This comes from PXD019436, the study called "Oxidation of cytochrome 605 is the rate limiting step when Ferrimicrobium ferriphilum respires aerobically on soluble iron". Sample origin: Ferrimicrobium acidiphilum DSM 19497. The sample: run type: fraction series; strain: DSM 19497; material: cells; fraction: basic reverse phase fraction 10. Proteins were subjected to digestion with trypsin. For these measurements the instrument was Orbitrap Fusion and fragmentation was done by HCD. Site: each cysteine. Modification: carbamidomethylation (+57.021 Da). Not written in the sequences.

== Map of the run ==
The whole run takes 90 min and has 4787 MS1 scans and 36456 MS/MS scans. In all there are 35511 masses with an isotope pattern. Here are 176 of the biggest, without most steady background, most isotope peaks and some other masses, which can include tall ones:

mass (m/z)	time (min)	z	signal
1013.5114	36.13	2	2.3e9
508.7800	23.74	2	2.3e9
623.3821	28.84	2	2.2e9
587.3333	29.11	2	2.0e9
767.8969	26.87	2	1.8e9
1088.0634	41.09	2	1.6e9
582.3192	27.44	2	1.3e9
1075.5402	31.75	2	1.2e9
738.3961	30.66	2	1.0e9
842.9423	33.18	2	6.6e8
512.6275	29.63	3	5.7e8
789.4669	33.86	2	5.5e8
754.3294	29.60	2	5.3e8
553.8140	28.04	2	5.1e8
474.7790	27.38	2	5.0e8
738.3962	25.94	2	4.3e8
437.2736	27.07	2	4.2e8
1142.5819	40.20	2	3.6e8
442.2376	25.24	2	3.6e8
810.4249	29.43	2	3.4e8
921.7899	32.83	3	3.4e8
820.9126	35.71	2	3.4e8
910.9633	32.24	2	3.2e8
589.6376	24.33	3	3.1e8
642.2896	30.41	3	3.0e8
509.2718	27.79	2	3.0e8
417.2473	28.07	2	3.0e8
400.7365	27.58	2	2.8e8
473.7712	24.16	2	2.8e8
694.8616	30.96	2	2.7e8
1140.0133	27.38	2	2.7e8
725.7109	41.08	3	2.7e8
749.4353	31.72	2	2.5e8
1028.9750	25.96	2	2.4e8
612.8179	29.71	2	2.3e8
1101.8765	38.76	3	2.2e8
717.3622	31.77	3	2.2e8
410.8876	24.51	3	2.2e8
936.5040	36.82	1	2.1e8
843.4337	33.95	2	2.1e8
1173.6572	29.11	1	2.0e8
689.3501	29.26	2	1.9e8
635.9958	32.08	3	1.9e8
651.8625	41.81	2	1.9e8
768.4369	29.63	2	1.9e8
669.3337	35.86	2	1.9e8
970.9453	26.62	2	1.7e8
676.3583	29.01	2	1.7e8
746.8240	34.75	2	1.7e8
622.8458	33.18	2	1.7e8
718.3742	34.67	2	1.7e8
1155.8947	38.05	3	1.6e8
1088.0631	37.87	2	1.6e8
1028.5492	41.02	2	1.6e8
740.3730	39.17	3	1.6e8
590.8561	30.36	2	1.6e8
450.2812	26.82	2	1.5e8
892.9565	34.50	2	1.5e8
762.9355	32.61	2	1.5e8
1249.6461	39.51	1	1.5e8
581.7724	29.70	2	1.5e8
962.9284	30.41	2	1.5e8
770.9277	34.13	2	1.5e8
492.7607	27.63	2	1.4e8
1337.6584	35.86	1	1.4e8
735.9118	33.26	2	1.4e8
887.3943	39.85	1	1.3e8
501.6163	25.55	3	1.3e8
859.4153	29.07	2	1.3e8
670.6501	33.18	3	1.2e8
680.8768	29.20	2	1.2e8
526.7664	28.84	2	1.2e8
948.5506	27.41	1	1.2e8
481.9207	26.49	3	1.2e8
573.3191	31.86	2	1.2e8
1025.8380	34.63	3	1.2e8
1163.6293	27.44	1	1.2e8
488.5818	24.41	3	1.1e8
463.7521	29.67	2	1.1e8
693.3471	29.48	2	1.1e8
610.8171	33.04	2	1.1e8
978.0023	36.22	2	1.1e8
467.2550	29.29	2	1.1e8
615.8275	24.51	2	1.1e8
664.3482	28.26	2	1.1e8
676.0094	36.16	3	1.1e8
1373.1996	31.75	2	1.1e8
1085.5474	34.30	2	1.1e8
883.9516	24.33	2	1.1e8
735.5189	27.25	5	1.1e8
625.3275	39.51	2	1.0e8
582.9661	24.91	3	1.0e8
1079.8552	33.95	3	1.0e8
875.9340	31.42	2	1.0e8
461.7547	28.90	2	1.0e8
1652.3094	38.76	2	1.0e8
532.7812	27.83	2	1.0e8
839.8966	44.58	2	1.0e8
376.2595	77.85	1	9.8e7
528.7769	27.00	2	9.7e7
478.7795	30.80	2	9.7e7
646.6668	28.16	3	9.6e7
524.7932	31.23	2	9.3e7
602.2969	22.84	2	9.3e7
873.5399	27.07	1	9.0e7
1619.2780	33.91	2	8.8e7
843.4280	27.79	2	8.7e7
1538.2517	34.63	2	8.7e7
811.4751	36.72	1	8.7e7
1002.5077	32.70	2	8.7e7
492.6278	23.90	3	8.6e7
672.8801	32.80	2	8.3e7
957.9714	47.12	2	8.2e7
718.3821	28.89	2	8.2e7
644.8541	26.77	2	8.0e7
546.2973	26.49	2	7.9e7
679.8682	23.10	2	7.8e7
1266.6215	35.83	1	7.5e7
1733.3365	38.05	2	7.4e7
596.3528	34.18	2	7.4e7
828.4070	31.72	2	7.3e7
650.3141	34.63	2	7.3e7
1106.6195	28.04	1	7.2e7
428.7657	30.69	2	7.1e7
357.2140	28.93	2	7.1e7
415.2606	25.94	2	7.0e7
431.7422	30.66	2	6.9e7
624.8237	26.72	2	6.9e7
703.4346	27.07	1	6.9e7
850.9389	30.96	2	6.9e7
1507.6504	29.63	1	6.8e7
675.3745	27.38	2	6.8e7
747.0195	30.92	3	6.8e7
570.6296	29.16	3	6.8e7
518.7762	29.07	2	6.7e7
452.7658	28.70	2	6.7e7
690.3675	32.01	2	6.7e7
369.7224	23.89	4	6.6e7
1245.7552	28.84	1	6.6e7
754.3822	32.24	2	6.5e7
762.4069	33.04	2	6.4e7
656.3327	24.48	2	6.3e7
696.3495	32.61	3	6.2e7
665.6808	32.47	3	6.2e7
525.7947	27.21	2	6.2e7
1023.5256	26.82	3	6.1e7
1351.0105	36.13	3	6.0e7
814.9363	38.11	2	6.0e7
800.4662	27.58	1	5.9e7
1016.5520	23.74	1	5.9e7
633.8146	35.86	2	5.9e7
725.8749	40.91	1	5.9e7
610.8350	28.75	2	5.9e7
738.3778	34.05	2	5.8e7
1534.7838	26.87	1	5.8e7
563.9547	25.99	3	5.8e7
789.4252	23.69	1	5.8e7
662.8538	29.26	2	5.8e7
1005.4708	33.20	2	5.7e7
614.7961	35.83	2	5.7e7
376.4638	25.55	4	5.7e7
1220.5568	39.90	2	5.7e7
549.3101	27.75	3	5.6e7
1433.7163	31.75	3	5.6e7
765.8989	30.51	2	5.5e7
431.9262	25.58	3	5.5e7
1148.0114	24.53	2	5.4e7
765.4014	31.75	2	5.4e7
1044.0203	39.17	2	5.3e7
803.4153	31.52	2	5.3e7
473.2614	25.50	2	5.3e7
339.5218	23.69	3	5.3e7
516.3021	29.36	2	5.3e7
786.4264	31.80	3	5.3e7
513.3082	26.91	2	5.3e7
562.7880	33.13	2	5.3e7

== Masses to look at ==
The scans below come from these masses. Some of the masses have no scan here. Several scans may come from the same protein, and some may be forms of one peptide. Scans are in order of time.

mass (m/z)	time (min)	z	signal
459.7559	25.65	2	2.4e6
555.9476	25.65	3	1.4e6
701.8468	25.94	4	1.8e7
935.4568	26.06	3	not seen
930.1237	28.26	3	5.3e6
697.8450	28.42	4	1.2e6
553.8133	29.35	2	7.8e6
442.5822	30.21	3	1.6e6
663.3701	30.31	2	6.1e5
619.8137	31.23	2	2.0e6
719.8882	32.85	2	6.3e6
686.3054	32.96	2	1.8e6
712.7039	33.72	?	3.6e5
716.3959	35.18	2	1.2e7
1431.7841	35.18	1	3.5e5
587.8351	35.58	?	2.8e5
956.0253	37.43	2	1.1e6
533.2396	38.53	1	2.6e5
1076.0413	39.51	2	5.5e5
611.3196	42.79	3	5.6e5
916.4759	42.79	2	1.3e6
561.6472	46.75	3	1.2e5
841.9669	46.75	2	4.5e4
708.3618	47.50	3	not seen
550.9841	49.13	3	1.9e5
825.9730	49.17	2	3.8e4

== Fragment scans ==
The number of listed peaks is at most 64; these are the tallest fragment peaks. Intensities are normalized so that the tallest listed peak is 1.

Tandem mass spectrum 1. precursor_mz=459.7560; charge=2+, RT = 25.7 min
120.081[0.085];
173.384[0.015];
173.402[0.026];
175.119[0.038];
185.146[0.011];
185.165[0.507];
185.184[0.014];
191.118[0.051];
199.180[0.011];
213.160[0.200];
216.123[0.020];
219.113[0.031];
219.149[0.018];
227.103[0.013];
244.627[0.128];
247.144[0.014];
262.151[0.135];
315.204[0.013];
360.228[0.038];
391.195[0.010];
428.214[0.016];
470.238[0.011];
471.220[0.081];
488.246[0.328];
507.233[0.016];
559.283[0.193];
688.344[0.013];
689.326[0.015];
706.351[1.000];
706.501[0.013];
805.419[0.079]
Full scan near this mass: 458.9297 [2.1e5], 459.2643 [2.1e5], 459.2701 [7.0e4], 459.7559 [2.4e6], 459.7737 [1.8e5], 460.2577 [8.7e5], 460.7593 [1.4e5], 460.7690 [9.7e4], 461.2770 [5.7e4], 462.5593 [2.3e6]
Interpretation: LVFAPESR
Posterior probability: 99%
Other possibilities: none
Protein: DUF403 domain-containing protein (FEAC_01600, A0A0D8FY23)
Ions assigned:
y1 175.12
y2 262.15
y3 391.20
y4 488.25
y4++ 244.63
y5 559.28
y6 706.35
y7 805.42
b2 213.16
b3 360.23
y4-H2O 470.24
y4-NH3 471.22
y6-H2O 688.34
y6-NH3 689.33
a2 185.17
internal FA-CO 191.12
internal FA 219.11
internal VF-CO 219.15
internal PE 227.10
internal VF 247.14
imm(F) 120.08

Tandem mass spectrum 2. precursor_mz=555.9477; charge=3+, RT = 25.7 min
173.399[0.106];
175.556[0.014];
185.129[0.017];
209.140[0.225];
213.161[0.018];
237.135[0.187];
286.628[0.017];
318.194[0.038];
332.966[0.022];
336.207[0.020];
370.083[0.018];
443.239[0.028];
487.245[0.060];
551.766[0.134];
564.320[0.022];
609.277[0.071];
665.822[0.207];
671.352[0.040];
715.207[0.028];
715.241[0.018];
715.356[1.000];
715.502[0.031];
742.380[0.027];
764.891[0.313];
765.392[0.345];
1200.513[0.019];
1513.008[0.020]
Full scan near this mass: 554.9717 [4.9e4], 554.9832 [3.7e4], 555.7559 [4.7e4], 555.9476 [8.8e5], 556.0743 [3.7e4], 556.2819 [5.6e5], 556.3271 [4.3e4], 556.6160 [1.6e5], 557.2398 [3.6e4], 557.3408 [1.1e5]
Interpretation: HVVIDEWGMRPGGGR
Posterior probability: 99%
Other possibilities: none
Protein: ATP-dependent zinc metalloprotease FtsH (ftsH2, A0A0D8FQF6)
Ions assigned:
y5 443.24
y9++ 487.25
y10++ 551.77
y11++ 609.28
y12++ 665.82
y13++ 715.36
y14++ 764.89
b2 237.14
b3 336.21
b5 564.32
b3-H2O 318.19
a2 209.14
internal VI 213.16
y14++ M+1 765.39

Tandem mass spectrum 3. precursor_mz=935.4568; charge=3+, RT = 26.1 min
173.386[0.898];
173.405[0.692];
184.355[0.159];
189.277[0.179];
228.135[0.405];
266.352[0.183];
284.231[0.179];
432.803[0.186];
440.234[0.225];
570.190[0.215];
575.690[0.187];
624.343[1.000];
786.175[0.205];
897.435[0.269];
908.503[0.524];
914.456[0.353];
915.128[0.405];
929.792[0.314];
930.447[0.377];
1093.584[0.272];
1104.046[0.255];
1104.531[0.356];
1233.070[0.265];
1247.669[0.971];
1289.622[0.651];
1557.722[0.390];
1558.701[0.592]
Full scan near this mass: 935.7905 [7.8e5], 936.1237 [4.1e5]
Interpretation: VQLEEGPGHYAGTAM[Oxidation]PGNAGNIALAGHR
Posterior probability: 60%
Other possibilities: something else - 40%
Protein: Sortase family protein (FEAC_29100, A0A0D8FPY8), if the peptide is right
Ions assigned:
y4 440.23
y9 908.50
y11 1093.58
y13 1247.67
y13++ 624.34
b2 228.14
b15 1557.72
b9-NH3 930.45
parent-NH3+++ 929.79

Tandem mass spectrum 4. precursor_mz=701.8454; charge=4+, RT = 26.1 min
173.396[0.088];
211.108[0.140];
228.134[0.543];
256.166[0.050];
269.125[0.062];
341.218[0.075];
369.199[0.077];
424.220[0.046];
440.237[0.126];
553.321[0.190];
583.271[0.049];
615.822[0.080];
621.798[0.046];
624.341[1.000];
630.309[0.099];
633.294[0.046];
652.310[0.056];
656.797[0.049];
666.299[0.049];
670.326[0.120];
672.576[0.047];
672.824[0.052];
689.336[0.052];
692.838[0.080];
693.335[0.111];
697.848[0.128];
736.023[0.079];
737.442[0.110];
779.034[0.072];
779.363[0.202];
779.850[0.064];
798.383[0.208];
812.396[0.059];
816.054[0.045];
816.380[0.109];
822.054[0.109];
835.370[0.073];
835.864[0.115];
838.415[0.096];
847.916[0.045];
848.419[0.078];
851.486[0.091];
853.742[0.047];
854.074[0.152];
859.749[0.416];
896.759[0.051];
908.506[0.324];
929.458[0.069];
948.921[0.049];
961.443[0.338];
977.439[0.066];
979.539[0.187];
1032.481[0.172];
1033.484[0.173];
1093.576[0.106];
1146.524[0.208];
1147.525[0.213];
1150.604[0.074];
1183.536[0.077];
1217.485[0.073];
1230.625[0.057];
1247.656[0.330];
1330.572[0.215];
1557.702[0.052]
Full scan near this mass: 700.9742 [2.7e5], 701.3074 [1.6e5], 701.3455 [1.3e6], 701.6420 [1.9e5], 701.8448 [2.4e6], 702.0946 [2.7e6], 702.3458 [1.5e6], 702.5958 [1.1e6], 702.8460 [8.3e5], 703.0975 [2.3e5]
Interpretation: VQLEEGPGHYAGTAM[Oxidation]PGNAGNIALAGHR
Posterior probability: 99%
Other possibilities: none
Protein: Sortase family protein (FEAC_29100, A0A0D8FPY8)
Ions assigned:
y3 369.20
y4 440.24
y5 553.32
y7 737.44
y8 851.49
y9 908.51
y10 979.54
y11 1093.58
y12 1150.60
y13 1247.66
y13++ 624.34
y14++ 697.85
y17++ 812.40
y18++ 847.92
y19++ 929.46
y23+++ 736.02
y24+++ 779.03
y25+++ 822.05
y26+++ 859.75
b2 228.13
b3 341.22
b13++ 670.33
b15 1557.70
b15++ 779.36
b19++ 948.92
b20++ 977.44
y13-NH3 1230.63
y13-NH3++ 615.82
y14-NH3++ 689.34
b2-NH3 211.11
internal ALA 256.17
internal PGN 269.13
y18++ M+1 848.42

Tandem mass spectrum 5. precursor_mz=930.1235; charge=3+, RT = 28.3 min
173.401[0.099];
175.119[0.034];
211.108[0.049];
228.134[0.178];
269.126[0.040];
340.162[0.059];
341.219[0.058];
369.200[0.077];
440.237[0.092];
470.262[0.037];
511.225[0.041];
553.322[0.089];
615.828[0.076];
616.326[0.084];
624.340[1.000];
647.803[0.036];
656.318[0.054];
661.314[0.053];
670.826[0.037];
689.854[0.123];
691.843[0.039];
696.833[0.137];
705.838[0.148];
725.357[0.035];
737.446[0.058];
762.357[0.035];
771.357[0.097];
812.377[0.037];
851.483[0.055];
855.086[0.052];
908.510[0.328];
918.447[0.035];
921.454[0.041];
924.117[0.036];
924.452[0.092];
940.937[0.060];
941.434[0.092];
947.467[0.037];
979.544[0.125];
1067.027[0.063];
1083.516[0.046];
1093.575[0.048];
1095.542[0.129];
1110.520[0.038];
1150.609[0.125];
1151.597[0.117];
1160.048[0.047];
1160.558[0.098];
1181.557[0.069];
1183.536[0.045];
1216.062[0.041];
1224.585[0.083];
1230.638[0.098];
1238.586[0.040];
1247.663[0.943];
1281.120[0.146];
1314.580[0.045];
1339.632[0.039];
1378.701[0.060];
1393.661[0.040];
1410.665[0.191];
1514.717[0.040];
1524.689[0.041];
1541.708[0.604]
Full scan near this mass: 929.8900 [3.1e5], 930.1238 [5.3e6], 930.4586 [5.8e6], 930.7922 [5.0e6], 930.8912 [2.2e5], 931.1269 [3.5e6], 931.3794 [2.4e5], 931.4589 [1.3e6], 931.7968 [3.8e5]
Against scan 4, this peptide measures about 16.00 Da lighter. The peaks in common include that scan's y7, y8, y9, y10, y11, y12, y13 and y13++. Shifted by that mass, divided by the ion's charge: that scan's b15 to 1541.71, b15++ to 771.36, b19++ to 940.94, y14++ to 689.85, y19++ to 921.45.
Interpretation: VQLEEGPGHYAGTAMPGNAGNIALAGHR
Posterior probability: 99%
Other possibilities: none
Protein: Sortase family protein (FEAC_29100, A0A0D8FPY8)
Ions assigned:
y1 175.12
y3 369.20
y4 440.24
y5 553.32
y7 737.45
y8 851.48
y9 908.51
y10 979.54
y11 1093.58
y12 1150.61
y13 1247.66
y13++ 624.34
y14 1378.70
y14++ 689.85
y19++ 921.45
y22++ 1067.03
y23++ 1095.54
y24++ 1160.05
y25++ 1224.59
y26++ 1281.12
b2 228.13
b3 341.22
b4 470.26
b6 656.32
b9 947.47
b10 1110.52
b11 1181.56
b12 1238.59
b13 1339.63
b14 1410.67
b14++ 705.84
b15 1541.71
b15++ 771.36
b19++ 940.94
y13-NH3 1230.64
y13-NH3++ 615.83
y25-NH3++ 1216.06
b2-NH3 211.11
b13-H2O++ 661.31
b14-H2O++ 696.83
b15-NH3 1524.69
b15-H2O++ 762.36
parent-H2O+++ 924.12
parent-NH3+++ 924.45
internal PGN 269.13
internal PGNA 340.16
internal PGNAGN 511.23
y13-NH3++ M+1 616.33
b19++ M+1 941.43
y24++ M+1 1160.56

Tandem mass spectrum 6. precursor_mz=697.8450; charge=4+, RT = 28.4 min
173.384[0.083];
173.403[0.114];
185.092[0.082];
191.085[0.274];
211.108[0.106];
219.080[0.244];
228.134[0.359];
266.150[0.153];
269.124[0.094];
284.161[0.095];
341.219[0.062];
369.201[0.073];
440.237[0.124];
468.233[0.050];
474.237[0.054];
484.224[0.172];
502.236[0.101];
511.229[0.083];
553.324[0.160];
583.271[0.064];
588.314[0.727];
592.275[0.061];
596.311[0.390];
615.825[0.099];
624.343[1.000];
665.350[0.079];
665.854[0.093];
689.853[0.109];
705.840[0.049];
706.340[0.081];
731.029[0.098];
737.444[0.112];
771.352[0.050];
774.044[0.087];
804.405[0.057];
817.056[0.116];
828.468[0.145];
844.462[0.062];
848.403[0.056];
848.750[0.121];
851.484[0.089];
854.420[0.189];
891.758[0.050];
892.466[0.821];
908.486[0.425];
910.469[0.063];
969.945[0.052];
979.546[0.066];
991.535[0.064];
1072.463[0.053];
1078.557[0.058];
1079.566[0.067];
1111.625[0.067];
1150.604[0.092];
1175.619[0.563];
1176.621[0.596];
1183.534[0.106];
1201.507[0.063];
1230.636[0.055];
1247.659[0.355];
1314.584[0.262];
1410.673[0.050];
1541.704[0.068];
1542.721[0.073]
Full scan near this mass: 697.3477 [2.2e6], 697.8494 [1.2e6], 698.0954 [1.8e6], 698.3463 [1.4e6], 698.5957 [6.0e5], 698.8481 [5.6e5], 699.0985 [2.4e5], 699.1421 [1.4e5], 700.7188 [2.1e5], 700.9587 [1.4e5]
The same neutral mass as scan 5, at another charge and at about the same time. The peaks in common include that scan's y5, y7, y8, y10, y12, y13, y13++ and y14++.
Interpretation: VQLEEGPGHYAGTAMPGNAGNIALAGHR
Posterior probability: 99%
Other possibilities: none
Protein: Sortase family protein (FEAC_29100, A0A0D8FPY8)
Ions assigned:
y3 369.20
y4 440.24
y5 553.32
y7 737.44
y8 851.48
y10 979.55
y12 1150.60
y13 1247.66
y13++ 624.34
y14++ 689.85
y17++ 804.41
y26+++ 854.42
b2 228.13
b3 341.22
b9++ 474.24
b14 1410.67
b14++ 705.84
b15 1541.70
b15++ 771.35
b17++ 848.40
y13-NH3 1230.64
y13-NH3++ 615.83
b2-NH3 211.11
internal PGN 269.12
internal PGNAGN 511.23
b14++ M+1 706.34

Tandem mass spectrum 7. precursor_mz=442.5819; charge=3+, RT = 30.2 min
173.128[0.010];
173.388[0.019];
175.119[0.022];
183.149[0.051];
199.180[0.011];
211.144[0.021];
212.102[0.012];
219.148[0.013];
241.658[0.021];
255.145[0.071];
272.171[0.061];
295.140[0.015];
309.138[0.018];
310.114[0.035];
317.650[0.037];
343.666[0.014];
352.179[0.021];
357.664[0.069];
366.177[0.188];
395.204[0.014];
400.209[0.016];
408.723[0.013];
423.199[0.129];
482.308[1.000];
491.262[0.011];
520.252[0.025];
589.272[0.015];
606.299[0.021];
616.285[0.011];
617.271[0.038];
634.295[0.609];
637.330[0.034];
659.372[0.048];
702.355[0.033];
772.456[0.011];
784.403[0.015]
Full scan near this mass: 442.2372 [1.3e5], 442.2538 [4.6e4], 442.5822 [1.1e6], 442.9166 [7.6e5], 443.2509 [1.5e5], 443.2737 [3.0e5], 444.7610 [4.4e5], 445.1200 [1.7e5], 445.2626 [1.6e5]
Interpretation: DGHLPNPLPIPR
Posterior probability: 99%
Other possibilities: none
Protein: histidine kinase (arlS1, A0A0D8FXY9)
Ions assigned:
y1 175.12
y2 272.17
y4 482.31
y4++ 241.66
b3 310.11
b4 423.20
b4++ 212.10
b5 520.25
b6 634.30
b6++ 317.65
b7++ 366.18
y2-NH3 255.15
b6-H2O 616.29
b6-NH3 617.27
b6-NH3++ 309.14
b7-NH3++ 357.66
a4 395.20
a6 606.30
internal LP-CO 183.15
internal LP 211.14

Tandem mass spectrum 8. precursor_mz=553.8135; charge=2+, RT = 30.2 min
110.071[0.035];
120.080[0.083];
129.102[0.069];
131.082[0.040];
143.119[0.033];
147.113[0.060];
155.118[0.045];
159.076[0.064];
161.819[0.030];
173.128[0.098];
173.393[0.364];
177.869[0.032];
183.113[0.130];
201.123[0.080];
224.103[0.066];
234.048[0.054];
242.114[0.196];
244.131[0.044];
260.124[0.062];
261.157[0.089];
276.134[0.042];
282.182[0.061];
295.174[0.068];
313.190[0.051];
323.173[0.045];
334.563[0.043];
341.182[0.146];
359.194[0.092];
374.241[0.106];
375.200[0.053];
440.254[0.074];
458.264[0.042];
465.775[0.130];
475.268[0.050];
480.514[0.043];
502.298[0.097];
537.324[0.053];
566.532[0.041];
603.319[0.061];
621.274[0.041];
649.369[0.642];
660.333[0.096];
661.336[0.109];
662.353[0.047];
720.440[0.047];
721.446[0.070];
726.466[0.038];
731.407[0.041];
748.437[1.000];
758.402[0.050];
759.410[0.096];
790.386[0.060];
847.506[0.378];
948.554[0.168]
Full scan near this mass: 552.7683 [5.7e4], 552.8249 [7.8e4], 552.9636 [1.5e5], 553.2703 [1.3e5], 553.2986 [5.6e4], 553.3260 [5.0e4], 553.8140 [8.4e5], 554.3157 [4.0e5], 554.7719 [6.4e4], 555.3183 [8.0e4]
Interpretation: unassigned

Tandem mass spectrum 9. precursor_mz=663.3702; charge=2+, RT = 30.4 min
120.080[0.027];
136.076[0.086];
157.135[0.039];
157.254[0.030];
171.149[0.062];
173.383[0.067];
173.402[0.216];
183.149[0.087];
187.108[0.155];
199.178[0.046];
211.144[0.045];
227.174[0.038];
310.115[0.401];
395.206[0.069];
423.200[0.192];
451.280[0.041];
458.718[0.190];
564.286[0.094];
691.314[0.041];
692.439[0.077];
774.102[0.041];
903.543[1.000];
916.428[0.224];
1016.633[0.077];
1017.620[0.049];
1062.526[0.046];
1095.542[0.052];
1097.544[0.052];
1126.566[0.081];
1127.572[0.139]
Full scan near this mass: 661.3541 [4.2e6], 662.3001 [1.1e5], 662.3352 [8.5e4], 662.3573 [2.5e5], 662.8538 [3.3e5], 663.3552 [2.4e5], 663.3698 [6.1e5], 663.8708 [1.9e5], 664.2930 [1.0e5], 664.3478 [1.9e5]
Interpretation: DGHLPNPLPIPR
Posterior probability: 90%
Other possibilities: none
Protein: histidine kinase (arlS1, A0A0D8FXY9)
Ions assigned:
y6 692.44
y8 903.54
y9 1016.63
b3 310.12
b4 423.20
a4 395.21
internal LP-CO 183.15
internal LP 211.14

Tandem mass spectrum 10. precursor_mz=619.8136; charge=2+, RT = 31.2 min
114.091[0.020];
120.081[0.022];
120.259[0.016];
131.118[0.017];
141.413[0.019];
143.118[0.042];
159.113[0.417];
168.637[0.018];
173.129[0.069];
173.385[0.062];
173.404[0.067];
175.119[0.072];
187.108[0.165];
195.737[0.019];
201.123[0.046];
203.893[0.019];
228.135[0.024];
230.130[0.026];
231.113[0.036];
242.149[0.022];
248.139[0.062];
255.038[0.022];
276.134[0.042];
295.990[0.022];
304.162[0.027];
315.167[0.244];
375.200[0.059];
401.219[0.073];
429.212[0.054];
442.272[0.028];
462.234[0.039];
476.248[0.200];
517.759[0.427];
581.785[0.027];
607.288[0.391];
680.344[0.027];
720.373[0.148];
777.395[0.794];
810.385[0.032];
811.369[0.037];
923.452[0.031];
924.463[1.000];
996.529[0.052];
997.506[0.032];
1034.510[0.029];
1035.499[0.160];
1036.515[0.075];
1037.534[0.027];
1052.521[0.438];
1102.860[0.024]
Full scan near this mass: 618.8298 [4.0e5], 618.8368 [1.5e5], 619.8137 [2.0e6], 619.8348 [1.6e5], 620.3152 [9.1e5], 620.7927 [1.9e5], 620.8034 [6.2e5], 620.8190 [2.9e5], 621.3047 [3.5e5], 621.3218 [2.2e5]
Interpretation: SVQFGLMTAER
Posterior probability: 99%
Other possibilities: none
Protein: DUF403 domain-containing protein (FEAC_01600, A0A0D8FY23)
Ions assigned:
y1 175.12
y2 304.16
y3 375.20
y4 476.25
y5 607.29
y6 720.37
y7 777.40
y8 924.46
y9 1052.52
b2 187.11
b3 315.17
b4 462.23
y9-H2O 1034.51
y9-NH3 1035.50
y9-H2O++ 517.76
a2 159.11
internal VQ 228.14
internal QF-CO 248.14
internal QF 276.13
imm(F) 120.08

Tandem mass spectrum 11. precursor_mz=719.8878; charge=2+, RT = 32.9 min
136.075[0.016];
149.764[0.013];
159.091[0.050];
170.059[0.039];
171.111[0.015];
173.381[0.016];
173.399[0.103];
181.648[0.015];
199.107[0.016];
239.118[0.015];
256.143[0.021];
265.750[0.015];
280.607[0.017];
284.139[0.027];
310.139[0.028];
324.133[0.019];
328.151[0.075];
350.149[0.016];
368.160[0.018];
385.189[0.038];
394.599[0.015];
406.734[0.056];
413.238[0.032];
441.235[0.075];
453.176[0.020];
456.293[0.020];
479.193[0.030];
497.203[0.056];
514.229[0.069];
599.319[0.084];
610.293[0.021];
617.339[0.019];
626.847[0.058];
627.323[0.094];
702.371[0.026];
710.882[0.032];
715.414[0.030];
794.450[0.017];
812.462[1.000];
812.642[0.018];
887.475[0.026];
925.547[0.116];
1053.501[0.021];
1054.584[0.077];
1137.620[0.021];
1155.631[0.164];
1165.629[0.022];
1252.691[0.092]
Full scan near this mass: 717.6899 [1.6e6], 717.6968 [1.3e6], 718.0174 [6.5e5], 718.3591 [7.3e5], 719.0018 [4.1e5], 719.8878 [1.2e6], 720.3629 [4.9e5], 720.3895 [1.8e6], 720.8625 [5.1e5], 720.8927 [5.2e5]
Interpretation: WPTEIPTGTPIAR
Posterior probability: 99%
Other possibilities: none
Protein: Sortase family protein (FEAC_29100, A0A0D8FPY8)
Ions assigned:
y4 456.29
y7 715.41
y8 812.46
y8++ 406.73
y9 925.55
y10 1054.58
y11 1155.63
y12 1252.69
y12++ 626.85
b2 284.14
b3 385.19
b4 514.23
y8-H2O 794.45
y11-H2O 1137.62
a2 256.14
parent-H2O++ 710.88
internal PT-CO 171.11
internal PT 199.11
internal PTE-H2O 310.14
internal PTE 328.15
internal PTEI 441.24
imm(W) 159.09

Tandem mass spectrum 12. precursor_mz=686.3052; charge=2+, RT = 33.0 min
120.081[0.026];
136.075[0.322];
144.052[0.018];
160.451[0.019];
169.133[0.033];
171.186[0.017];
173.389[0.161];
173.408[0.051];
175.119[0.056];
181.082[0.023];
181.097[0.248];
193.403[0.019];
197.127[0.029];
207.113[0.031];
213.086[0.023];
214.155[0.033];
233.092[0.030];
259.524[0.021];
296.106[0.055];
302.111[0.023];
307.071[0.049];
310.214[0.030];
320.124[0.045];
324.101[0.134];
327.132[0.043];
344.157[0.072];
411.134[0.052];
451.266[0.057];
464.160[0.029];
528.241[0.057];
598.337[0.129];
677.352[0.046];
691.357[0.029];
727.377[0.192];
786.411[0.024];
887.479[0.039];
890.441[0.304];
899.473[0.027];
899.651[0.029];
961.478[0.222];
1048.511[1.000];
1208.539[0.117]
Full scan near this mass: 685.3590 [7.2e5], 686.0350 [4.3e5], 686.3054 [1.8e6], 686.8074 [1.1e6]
Interpretation: YCSAYEFYIR
Posterior probability: 99%
Other possibilities: none
Protein: DUF403 domain-containing protein (FEAC_01600, A0A0D8FY23)
Ions assigned:
y1 175.12
y3 451.27
y4 598.34
y5 727.38
y6 890.44
y7 961.48
y8 1048.51
y9 1208.54
b2 324.10
b3 411.13
b4-H2O 464.16
a2 296.11
imm(F) 120.08
imm(Y) 136.08

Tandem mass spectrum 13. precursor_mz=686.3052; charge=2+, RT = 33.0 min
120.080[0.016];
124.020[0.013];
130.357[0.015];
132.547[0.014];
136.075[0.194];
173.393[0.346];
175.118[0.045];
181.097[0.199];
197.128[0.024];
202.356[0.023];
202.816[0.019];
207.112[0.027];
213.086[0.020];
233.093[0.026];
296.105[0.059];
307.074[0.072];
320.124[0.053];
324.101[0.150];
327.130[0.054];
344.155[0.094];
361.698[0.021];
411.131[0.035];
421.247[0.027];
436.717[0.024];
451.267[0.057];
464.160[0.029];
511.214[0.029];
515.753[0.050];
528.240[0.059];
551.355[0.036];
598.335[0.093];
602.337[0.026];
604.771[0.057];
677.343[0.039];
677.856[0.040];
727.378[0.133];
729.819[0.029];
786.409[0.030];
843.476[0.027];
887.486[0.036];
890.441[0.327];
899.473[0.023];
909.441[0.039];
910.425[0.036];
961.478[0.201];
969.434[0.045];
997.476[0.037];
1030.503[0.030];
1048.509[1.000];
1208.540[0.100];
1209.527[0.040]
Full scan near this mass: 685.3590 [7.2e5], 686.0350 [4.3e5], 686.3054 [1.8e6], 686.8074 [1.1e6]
The same precursor as scan 12 and at about the same time. Shared peaks include that scan's y1, y3, y4, y5, y6, y7, y8 and y9.
Interpretation: YCSAYEFYIR
Posterior probability: 99%
Other possibilities: none
Protein: DUF403 domain-containing protein (FEAC_01600, A0A0D8FY23)
Ions assigned:
y1 175.12
y3 451.27
y4 598.34
y5 727.38
y6 890.44
y7 961.48
y8 1048.51
y9 1208.54
y9++ 604.77
b2 324.10
b3 411.13
y6-H2O++ 436.72
y8-H2O 1030.50
y8-H2O++ 515.75
b4-H2O 464.16
a2 296.11
imm(F) 120.08
imm(Y) 136.08

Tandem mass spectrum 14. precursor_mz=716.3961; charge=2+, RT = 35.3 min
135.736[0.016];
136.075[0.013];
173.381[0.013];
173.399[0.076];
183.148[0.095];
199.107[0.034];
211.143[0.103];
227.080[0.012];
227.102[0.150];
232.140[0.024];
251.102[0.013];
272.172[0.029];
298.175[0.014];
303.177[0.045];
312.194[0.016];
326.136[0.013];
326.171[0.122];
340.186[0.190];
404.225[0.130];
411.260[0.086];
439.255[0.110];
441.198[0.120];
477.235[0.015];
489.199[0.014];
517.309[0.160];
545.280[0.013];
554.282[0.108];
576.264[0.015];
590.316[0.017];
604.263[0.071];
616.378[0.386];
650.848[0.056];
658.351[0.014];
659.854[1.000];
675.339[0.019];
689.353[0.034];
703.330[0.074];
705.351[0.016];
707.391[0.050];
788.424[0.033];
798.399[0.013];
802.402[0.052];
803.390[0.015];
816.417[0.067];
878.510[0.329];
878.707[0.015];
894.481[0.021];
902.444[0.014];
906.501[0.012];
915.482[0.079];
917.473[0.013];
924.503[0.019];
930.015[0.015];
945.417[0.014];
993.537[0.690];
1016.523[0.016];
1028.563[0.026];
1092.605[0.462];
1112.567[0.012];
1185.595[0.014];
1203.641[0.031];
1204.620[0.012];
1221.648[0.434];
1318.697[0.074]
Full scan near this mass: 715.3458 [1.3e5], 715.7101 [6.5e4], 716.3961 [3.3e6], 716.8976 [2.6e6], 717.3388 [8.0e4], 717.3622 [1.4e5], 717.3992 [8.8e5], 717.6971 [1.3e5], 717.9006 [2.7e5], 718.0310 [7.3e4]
Interpretation: LPEVDYVVITAGR
Posterior probability: 99%
Other possibilities: none
Protein: Regulatory protein AsnC (asnC, A0A0D8FZ08)
Ions assigned:
y2 232.14
y3 303.18
y4 404.23
y5 517.31
y6 616.38
y8 878.51
y9 993.54
y10 1092.61
y11 1221.65
y12 1318.70
y12++ 659.85
b2 211.14
b3 340.19
b4 439.26
b5 554.28
b7 816.42
b8 915.48
b9 1028.56
y11-H2O 1203.64
y11-NH3 1204.62
y12-H2O++ 650.85
b7-H2O 798.40
a2 183.15
a3 312.19
a4 411.26
a7 788.42
parent-H2O++ 707.39
internal PE-CO 199.11
internal PE 227.10
internal PEV 326.17
internal PEVD 441.20
internal VDYV 477.24
internal PEVDY 604.26
internal PEVDYV 703.33
imm(Y) 136.08

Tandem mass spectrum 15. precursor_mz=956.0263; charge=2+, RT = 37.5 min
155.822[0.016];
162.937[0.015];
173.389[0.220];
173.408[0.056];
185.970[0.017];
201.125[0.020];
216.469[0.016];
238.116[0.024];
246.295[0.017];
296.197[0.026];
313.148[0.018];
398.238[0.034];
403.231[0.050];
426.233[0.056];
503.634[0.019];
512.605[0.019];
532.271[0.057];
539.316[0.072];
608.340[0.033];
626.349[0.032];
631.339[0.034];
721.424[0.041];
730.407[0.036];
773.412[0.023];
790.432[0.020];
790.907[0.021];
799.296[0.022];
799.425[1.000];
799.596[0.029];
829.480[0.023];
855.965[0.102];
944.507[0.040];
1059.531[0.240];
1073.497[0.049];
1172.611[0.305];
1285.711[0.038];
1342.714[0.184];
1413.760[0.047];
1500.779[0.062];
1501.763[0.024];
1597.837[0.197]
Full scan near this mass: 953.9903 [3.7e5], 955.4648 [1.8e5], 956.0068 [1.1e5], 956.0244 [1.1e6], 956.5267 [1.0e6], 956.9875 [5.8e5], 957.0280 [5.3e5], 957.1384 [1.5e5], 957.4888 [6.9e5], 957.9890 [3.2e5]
Interpretation: LSIPSAGILN[Deamidated]DVVVEGAQK
Posterior probability: 99%
Other possibilities: none
Protein: Sortase family protein (FEAC_29100, A0A0D8FPY8)
Ions assigned:
y4 403.23
y5 532.27
y6 631.34
y7 730.41
y8 829.48
y9 944.51
y10 1059.53
y11 1172.61
y12 1285.71
y13 1342.71
y14 1413.76
y15 1500.78
y16 1597.84
y16++ 799.43
y17++ 855.97
b2 201.13
b7 626.35
y16-NH3++ 790.91
b3-H2O 296.20
b7-H2O 608.34
b8-H2O 721.42
internal PSAG 313.15
internal PSAGI 426.23
internal PSAGIL 539.32

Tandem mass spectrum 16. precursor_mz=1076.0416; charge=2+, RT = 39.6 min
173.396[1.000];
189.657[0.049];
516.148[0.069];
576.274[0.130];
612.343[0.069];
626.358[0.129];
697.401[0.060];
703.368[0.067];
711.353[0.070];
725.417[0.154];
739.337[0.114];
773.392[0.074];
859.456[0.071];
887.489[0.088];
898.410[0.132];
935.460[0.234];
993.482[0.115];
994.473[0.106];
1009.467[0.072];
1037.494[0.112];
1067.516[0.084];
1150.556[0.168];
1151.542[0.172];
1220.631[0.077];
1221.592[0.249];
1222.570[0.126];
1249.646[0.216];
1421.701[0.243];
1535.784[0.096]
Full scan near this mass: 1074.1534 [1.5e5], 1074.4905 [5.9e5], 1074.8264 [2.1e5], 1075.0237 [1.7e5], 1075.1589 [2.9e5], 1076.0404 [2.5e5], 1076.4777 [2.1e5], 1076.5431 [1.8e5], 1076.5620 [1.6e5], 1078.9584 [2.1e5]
Interpretation: unidentified
A peptide near this m/z would explain some peaks: AELNTSLSLANTPVYSNNNK, charge 2, m/z 1075.54; its peaks: y5 576.27, y6 739.34, y8 935.46, y10 1150.56, y11 1221.59, y13 1421.70

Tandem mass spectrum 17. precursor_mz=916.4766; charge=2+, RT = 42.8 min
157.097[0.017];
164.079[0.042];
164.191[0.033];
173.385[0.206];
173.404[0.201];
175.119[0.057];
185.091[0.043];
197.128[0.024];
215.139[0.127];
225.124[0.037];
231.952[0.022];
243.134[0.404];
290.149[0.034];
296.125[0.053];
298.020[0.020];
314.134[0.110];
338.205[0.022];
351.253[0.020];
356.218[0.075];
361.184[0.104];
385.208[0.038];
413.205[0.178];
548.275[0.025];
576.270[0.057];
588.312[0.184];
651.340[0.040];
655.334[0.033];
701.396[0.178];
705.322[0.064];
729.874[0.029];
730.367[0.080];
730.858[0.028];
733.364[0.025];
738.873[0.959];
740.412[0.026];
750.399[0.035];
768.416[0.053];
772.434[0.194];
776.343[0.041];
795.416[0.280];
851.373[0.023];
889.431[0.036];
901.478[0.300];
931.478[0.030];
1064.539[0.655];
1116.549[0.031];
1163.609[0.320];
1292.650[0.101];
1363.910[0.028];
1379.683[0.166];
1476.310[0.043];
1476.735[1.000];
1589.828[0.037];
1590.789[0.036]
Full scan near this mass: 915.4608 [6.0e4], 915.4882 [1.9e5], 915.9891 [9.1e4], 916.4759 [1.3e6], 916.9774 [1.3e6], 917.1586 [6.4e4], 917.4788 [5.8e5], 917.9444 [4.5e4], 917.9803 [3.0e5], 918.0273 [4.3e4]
Interpretation: ELLPSEVYEAINIADR
Posterior probability: 99%
Other possibilities: none
Protein: DUF403 domain-containing protein (FEAC_01600, A0A0D8FY23)
Ions assigned:
y1 175.12
y2 290.15
y3 361.18
y5 588.31
y6 701.40
y7 772.43
y8 901.48
y9 1064.54
y10 1163.61
y11 1292.65
y12 1379.68
y13 1476.74
y13++ 738.87
y14 1589.83
y14++ 795.42
b2 243.13
b3 356.22
b7 768.42
b8 931.48
y13-H2O++ 729.87
b2-H2O 225.12
b3-H2O 338.21
b6-H2O 651.34
b7-H2O 750.40
a2 215.14
internal PS-CO 157.10
internal PS 185.09
internal PSE-H2O 296.13
internal PSE 314.13
internal PSEV 413.21
internal PSEVY 576.27

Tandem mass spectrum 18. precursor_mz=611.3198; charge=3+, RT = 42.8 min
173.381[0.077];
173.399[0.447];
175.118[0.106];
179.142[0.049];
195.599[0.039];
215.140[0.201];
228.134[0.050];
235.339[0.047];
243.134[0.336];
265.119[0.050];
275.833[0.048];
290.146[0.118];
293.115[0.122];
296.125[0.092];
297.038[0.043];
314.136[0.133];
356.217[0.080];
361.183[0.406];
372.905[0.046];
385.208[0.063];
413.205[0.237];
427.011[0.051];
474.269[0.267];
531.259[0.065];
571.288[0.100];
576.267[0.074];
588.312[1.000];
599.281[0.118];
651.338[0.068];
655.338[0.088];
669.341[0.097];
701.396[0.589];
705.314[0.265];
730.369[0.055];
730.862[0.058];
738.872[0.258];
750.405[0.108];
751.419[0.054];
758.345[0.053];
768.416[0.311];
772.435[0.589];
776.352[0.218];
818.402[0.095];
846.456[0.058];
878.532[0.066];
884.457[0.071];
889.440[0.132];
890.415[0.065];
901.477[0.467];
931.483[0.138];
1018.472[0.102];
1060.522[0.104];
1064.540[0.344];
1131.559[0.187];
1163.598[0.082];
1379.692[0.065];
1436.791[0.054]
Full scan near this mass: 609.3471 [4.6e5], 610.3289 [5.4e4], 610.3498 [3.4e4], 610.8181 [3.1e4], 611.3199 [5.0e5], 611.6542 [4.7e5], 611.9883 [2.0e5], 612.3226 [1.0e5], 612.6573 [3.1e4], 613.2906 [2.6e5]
The same neutral mass as scan 17, at another charge and at about the same time. The peaks in common include scan 17's y5, y6, y7, y8, y9, y10, y12 and y13++.
Interpretation: ELLPSEVYEAINIADR
Posterior probability: 99%
Other possibilities: none
Protein: DUF403 domain-containing protein (FEAC_01600, A0A0D8FY23)
Ions assigned:
y1 175.12
y2 290.15
y3 361.18
y4 474.27
y5 588.31
y6 701.40
y7 772.44
y8 901.48
y9 1064.54
y10 1163.60
y12 1379.69
y13++ 738.87
b2 243.13
b3 356.22
b6 669.34
b7 768.42
b8 931.48
b9 1060.52
b10 1131.56
y5-NH3 571.29
y8-NH3 884.46
b6-H2O 651.34
b7-H2O 750.41
a2 215.14
internal IN 228.13
internal YE-CO 265.12
internal YE 293.12
internal PSE-H2O 296.13
internal PSE 314.14
internal PSEV 413.21
internal PSEVY 576.27
internal PSEVYE 705.31

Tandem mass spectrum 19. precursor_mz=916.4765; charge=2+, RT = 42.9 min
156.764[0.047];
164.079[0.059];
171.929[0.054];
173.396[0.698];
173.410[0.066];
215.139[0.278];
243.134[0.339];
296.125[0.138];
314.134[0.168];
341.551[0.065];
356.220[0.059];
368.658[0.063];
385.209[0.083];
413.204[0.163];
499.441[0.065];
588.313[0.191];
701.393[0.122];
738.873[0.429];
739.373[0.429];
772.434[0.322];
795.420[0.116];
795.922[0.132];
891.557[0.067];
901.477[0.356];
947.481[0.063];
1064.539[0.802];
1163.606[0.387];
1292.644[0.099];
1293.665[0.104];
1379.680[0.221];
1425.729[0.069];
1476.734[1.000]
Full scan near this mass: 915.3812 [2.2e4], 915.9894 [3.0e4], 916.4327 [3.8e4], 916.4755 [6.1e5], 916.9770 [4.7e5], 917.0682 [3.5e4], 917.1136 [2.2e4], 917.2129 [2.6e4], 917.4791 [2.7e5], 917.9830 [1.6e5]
Same precursor as scan 17 and at about the same time. Recurring here: that scan's y8, y9, y10, y11, y12, y13, y13++ and y14++.
Interpretation: ELLPSEVYEAINIADR
Posterior probability: 99%
Other possibilities: none
Protein: DUF403 domain-containing protein (FEAC_01600, A0A0D8FY23)
Ions assigned:
y5 588.31
y6 701.39
y7 772.43
y8 901.48
y9 1064.54
y10 1163.61
y11 1292.64
y12 1379.68
y13 1476.73
y13++ 738.87
y14++ 795.42
b2 243.13
b3 356.22
a2 215.14
internal PSE-H2O 296.13
internal PSE 314.13
internal PSEV 413.20
y13++ M+1 739.37
y14++ M+1 795.92

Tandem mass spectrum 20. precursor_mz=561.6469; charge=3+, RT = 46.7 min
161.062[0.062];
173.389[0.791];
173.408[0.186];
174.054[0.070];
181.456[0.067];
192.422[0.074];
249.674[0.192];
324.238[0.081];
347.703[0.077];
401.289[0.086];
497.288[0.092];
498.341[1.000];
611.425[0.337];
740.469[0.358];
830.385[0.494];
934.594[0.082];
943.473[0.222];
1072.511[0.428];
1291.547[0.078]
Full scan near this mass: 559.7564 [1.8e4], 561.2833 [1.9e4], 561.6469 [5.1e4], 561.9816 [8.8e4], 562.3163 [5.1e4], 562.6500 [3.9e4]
Interpretation: VHFLDW[Dioxidation]LELPLLR
Posterior probability: 85%
Other possibilities: something else - 15%
Protein: Potassium-transporting ATPase potassium-binding subunit (kdpA2, A0A0D8FVZ9)
Ions assigned:
y3 401.29
y4 498.34
y4++ 249.67
y5 611.43
y6 740.47
b4 497.29
b6 830.39
b7 943.47
b8 1072.51

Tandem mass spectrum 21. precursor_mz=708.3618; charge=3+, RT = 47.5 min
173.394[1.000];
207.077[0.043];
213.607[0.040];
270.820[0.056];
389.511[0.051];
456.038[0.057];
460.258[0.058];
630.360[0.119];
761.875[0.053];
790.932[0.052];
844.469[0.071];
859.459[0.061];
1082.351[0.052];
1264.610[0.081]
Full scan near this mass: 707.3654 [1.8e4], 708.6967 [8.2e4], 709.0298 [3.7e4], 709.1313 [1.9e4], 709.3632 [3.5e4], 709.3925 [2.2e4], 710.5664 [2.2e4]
Interpretation: DLKEM[Oxidation]LIAEGYDVVADLGR
Posterior probability: 60%
Other possibilities: something else - 40%
Protein: Putative transcriptional regulatory protein pdtaR (pdtaR, A0A0D8FS13), if the peptide is right
Ions assigned:
y4 460.26
y6 630.36
y12 1264.61
b7 859.46

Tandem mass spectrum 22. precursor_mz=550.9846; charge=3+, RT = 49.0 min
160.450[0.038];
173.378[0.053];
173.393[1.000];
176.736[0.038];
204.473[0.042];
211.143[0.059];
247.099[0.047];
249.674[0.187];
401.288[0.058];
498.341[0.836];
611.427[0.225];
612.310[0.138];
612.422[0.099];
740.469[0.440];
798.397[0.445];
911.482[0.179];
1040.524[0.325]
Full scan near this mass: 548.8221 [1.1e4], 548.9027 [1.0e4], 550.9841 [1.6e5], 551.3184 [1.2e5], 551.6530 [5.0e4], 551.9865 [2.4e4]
Compared with scan 20, the neutral mass is about 31.99 Da lighter. Recurring here: that scan's y3, y4, y4++, y5 and y6. Shifted by that mass: scan 20's b6 to 798.40, b7 to 911.48, b8 to 1040.52.
Interpretation: VHFLDWLELPLLR
Posterior probability: 99%
Other possibilities: none
Protein: Potassium-transporting ATPase potassium-binding subunit (kdpA2, A0A0D8FVZ9)
Ions assigned:
y3 401.29
y4 498.34
y4++ 249.67
y5 611.43
y6 740.47
b5 612.31
b6 798.40
b7 911.48
b8 1040.52
internal LP 211.14

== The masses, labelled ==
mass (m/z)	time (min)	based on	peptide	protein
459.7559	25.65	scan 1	LVFAPESR	DUF403 domain-containing protein (A0A0D8FY23)
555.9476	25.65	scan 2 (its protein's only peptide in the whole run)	HVVIDEWGMRPGGGR	ftsH2 (rests on one peptide)
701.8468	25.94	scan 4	VQLEEGPGHYAGTAM[Oxidation]PGNAGNIALAGHR	Sortase family protein (A0A0D8FPY8)
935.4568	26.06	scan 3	VQLEEGPGHYAGTAM[Oxidation]PGNAGNIALAGHR (uncertain)	Sortase family protein (A0A0D8FPY8), if the peptide is right
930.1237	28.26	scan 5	VQLEEGPGHYAGTAMPGNAGNIALAGHR	Sortase family protein (A0A0D8FPY8)
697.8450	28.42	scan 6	VQLEEGPGHYAGTAMPGNAGNIALAGHR	Sortase family protein (A0A0D8FPY8)
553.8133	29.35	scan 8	unknown	-
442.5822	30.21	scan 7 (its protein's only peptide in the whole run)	DGHLPNPLPIPR	arlS1 (rests on one peptide)
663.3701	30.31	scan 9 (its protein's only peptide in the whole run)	DGHLPNPLPIPR	arlS1 (rests on one peptide)
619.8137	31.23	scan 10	SVQFGLMTAER	DUF403 domain-containing protein (A0A0D8FY23)
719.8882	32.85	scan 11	WPTEIPTGTPIAR	Sortase family protein (A0A0D8FPY8)
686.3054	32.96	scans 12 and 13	YCSAYEFYIR	DUF403 domain-containing protein (A0A0D8FY23)
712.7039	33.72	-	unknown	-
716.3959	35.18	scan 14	LPEVDYVVITAGR	asnC
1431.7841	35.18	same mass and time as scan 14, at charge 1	LPEVDYVVITAGR	asnC
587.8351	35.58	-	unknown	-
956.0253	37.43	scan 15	LSIPSAGILN[Deamidated]DVVVEGAQK	Sortase family protein (A0A0D8FPY8)
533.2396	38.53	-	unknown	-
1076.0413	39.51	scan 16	unknown	-
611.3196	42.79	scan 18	ELLPSEVYEAINIADR	DUF403 domain-containing protein (A0A0D8FY23)
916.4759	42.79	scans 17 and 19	ELLPSEVYEAINIADR	DUF403 domain-containing protein (A0A0D8FY23)
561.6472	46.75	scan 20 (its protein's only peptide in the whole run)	VHFLDW[Dioxidation]LELPLLR	kdpA2 (rests on one peptide)
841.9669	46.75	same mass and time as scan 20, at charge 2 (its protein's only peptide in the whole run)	VHFLDW[Dioxidation]LELPLLR	kdpA2 (rests on one peptide)
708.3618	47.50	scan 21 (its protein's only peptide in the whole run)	DLKEM[Oxidation]LIAEGYDVVADLGR (uncertain)	pdtaR, if the peptide is right (rests on one peptide)
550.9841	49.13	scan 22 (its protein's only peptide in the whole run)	VHFLDWLELPLLR	kdpA2 (rests on one peptide)
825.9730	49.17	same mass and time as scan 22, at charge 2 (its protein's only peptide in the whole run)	VHFLDWLELPLLR	kdpA2 (rests on one peptide)

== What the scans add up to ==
- Scans 1, 10, 12, 13, 17, 18 and 19: 4 peptides of DUF403 domain-containing protein (FEAC_01600, A0A0D8FY23). These scans cover residues 94-109, 175-182, 190-199 and 223-233 of its 317 residues.
- Scans 4, 5, 6, 11 and 15: 3 peptides of Sortase family protein (FEAC_29100, A0A0D8FPY8). These scans cover residues 59-118 of its 284 residues. Scan 3 may belong here too.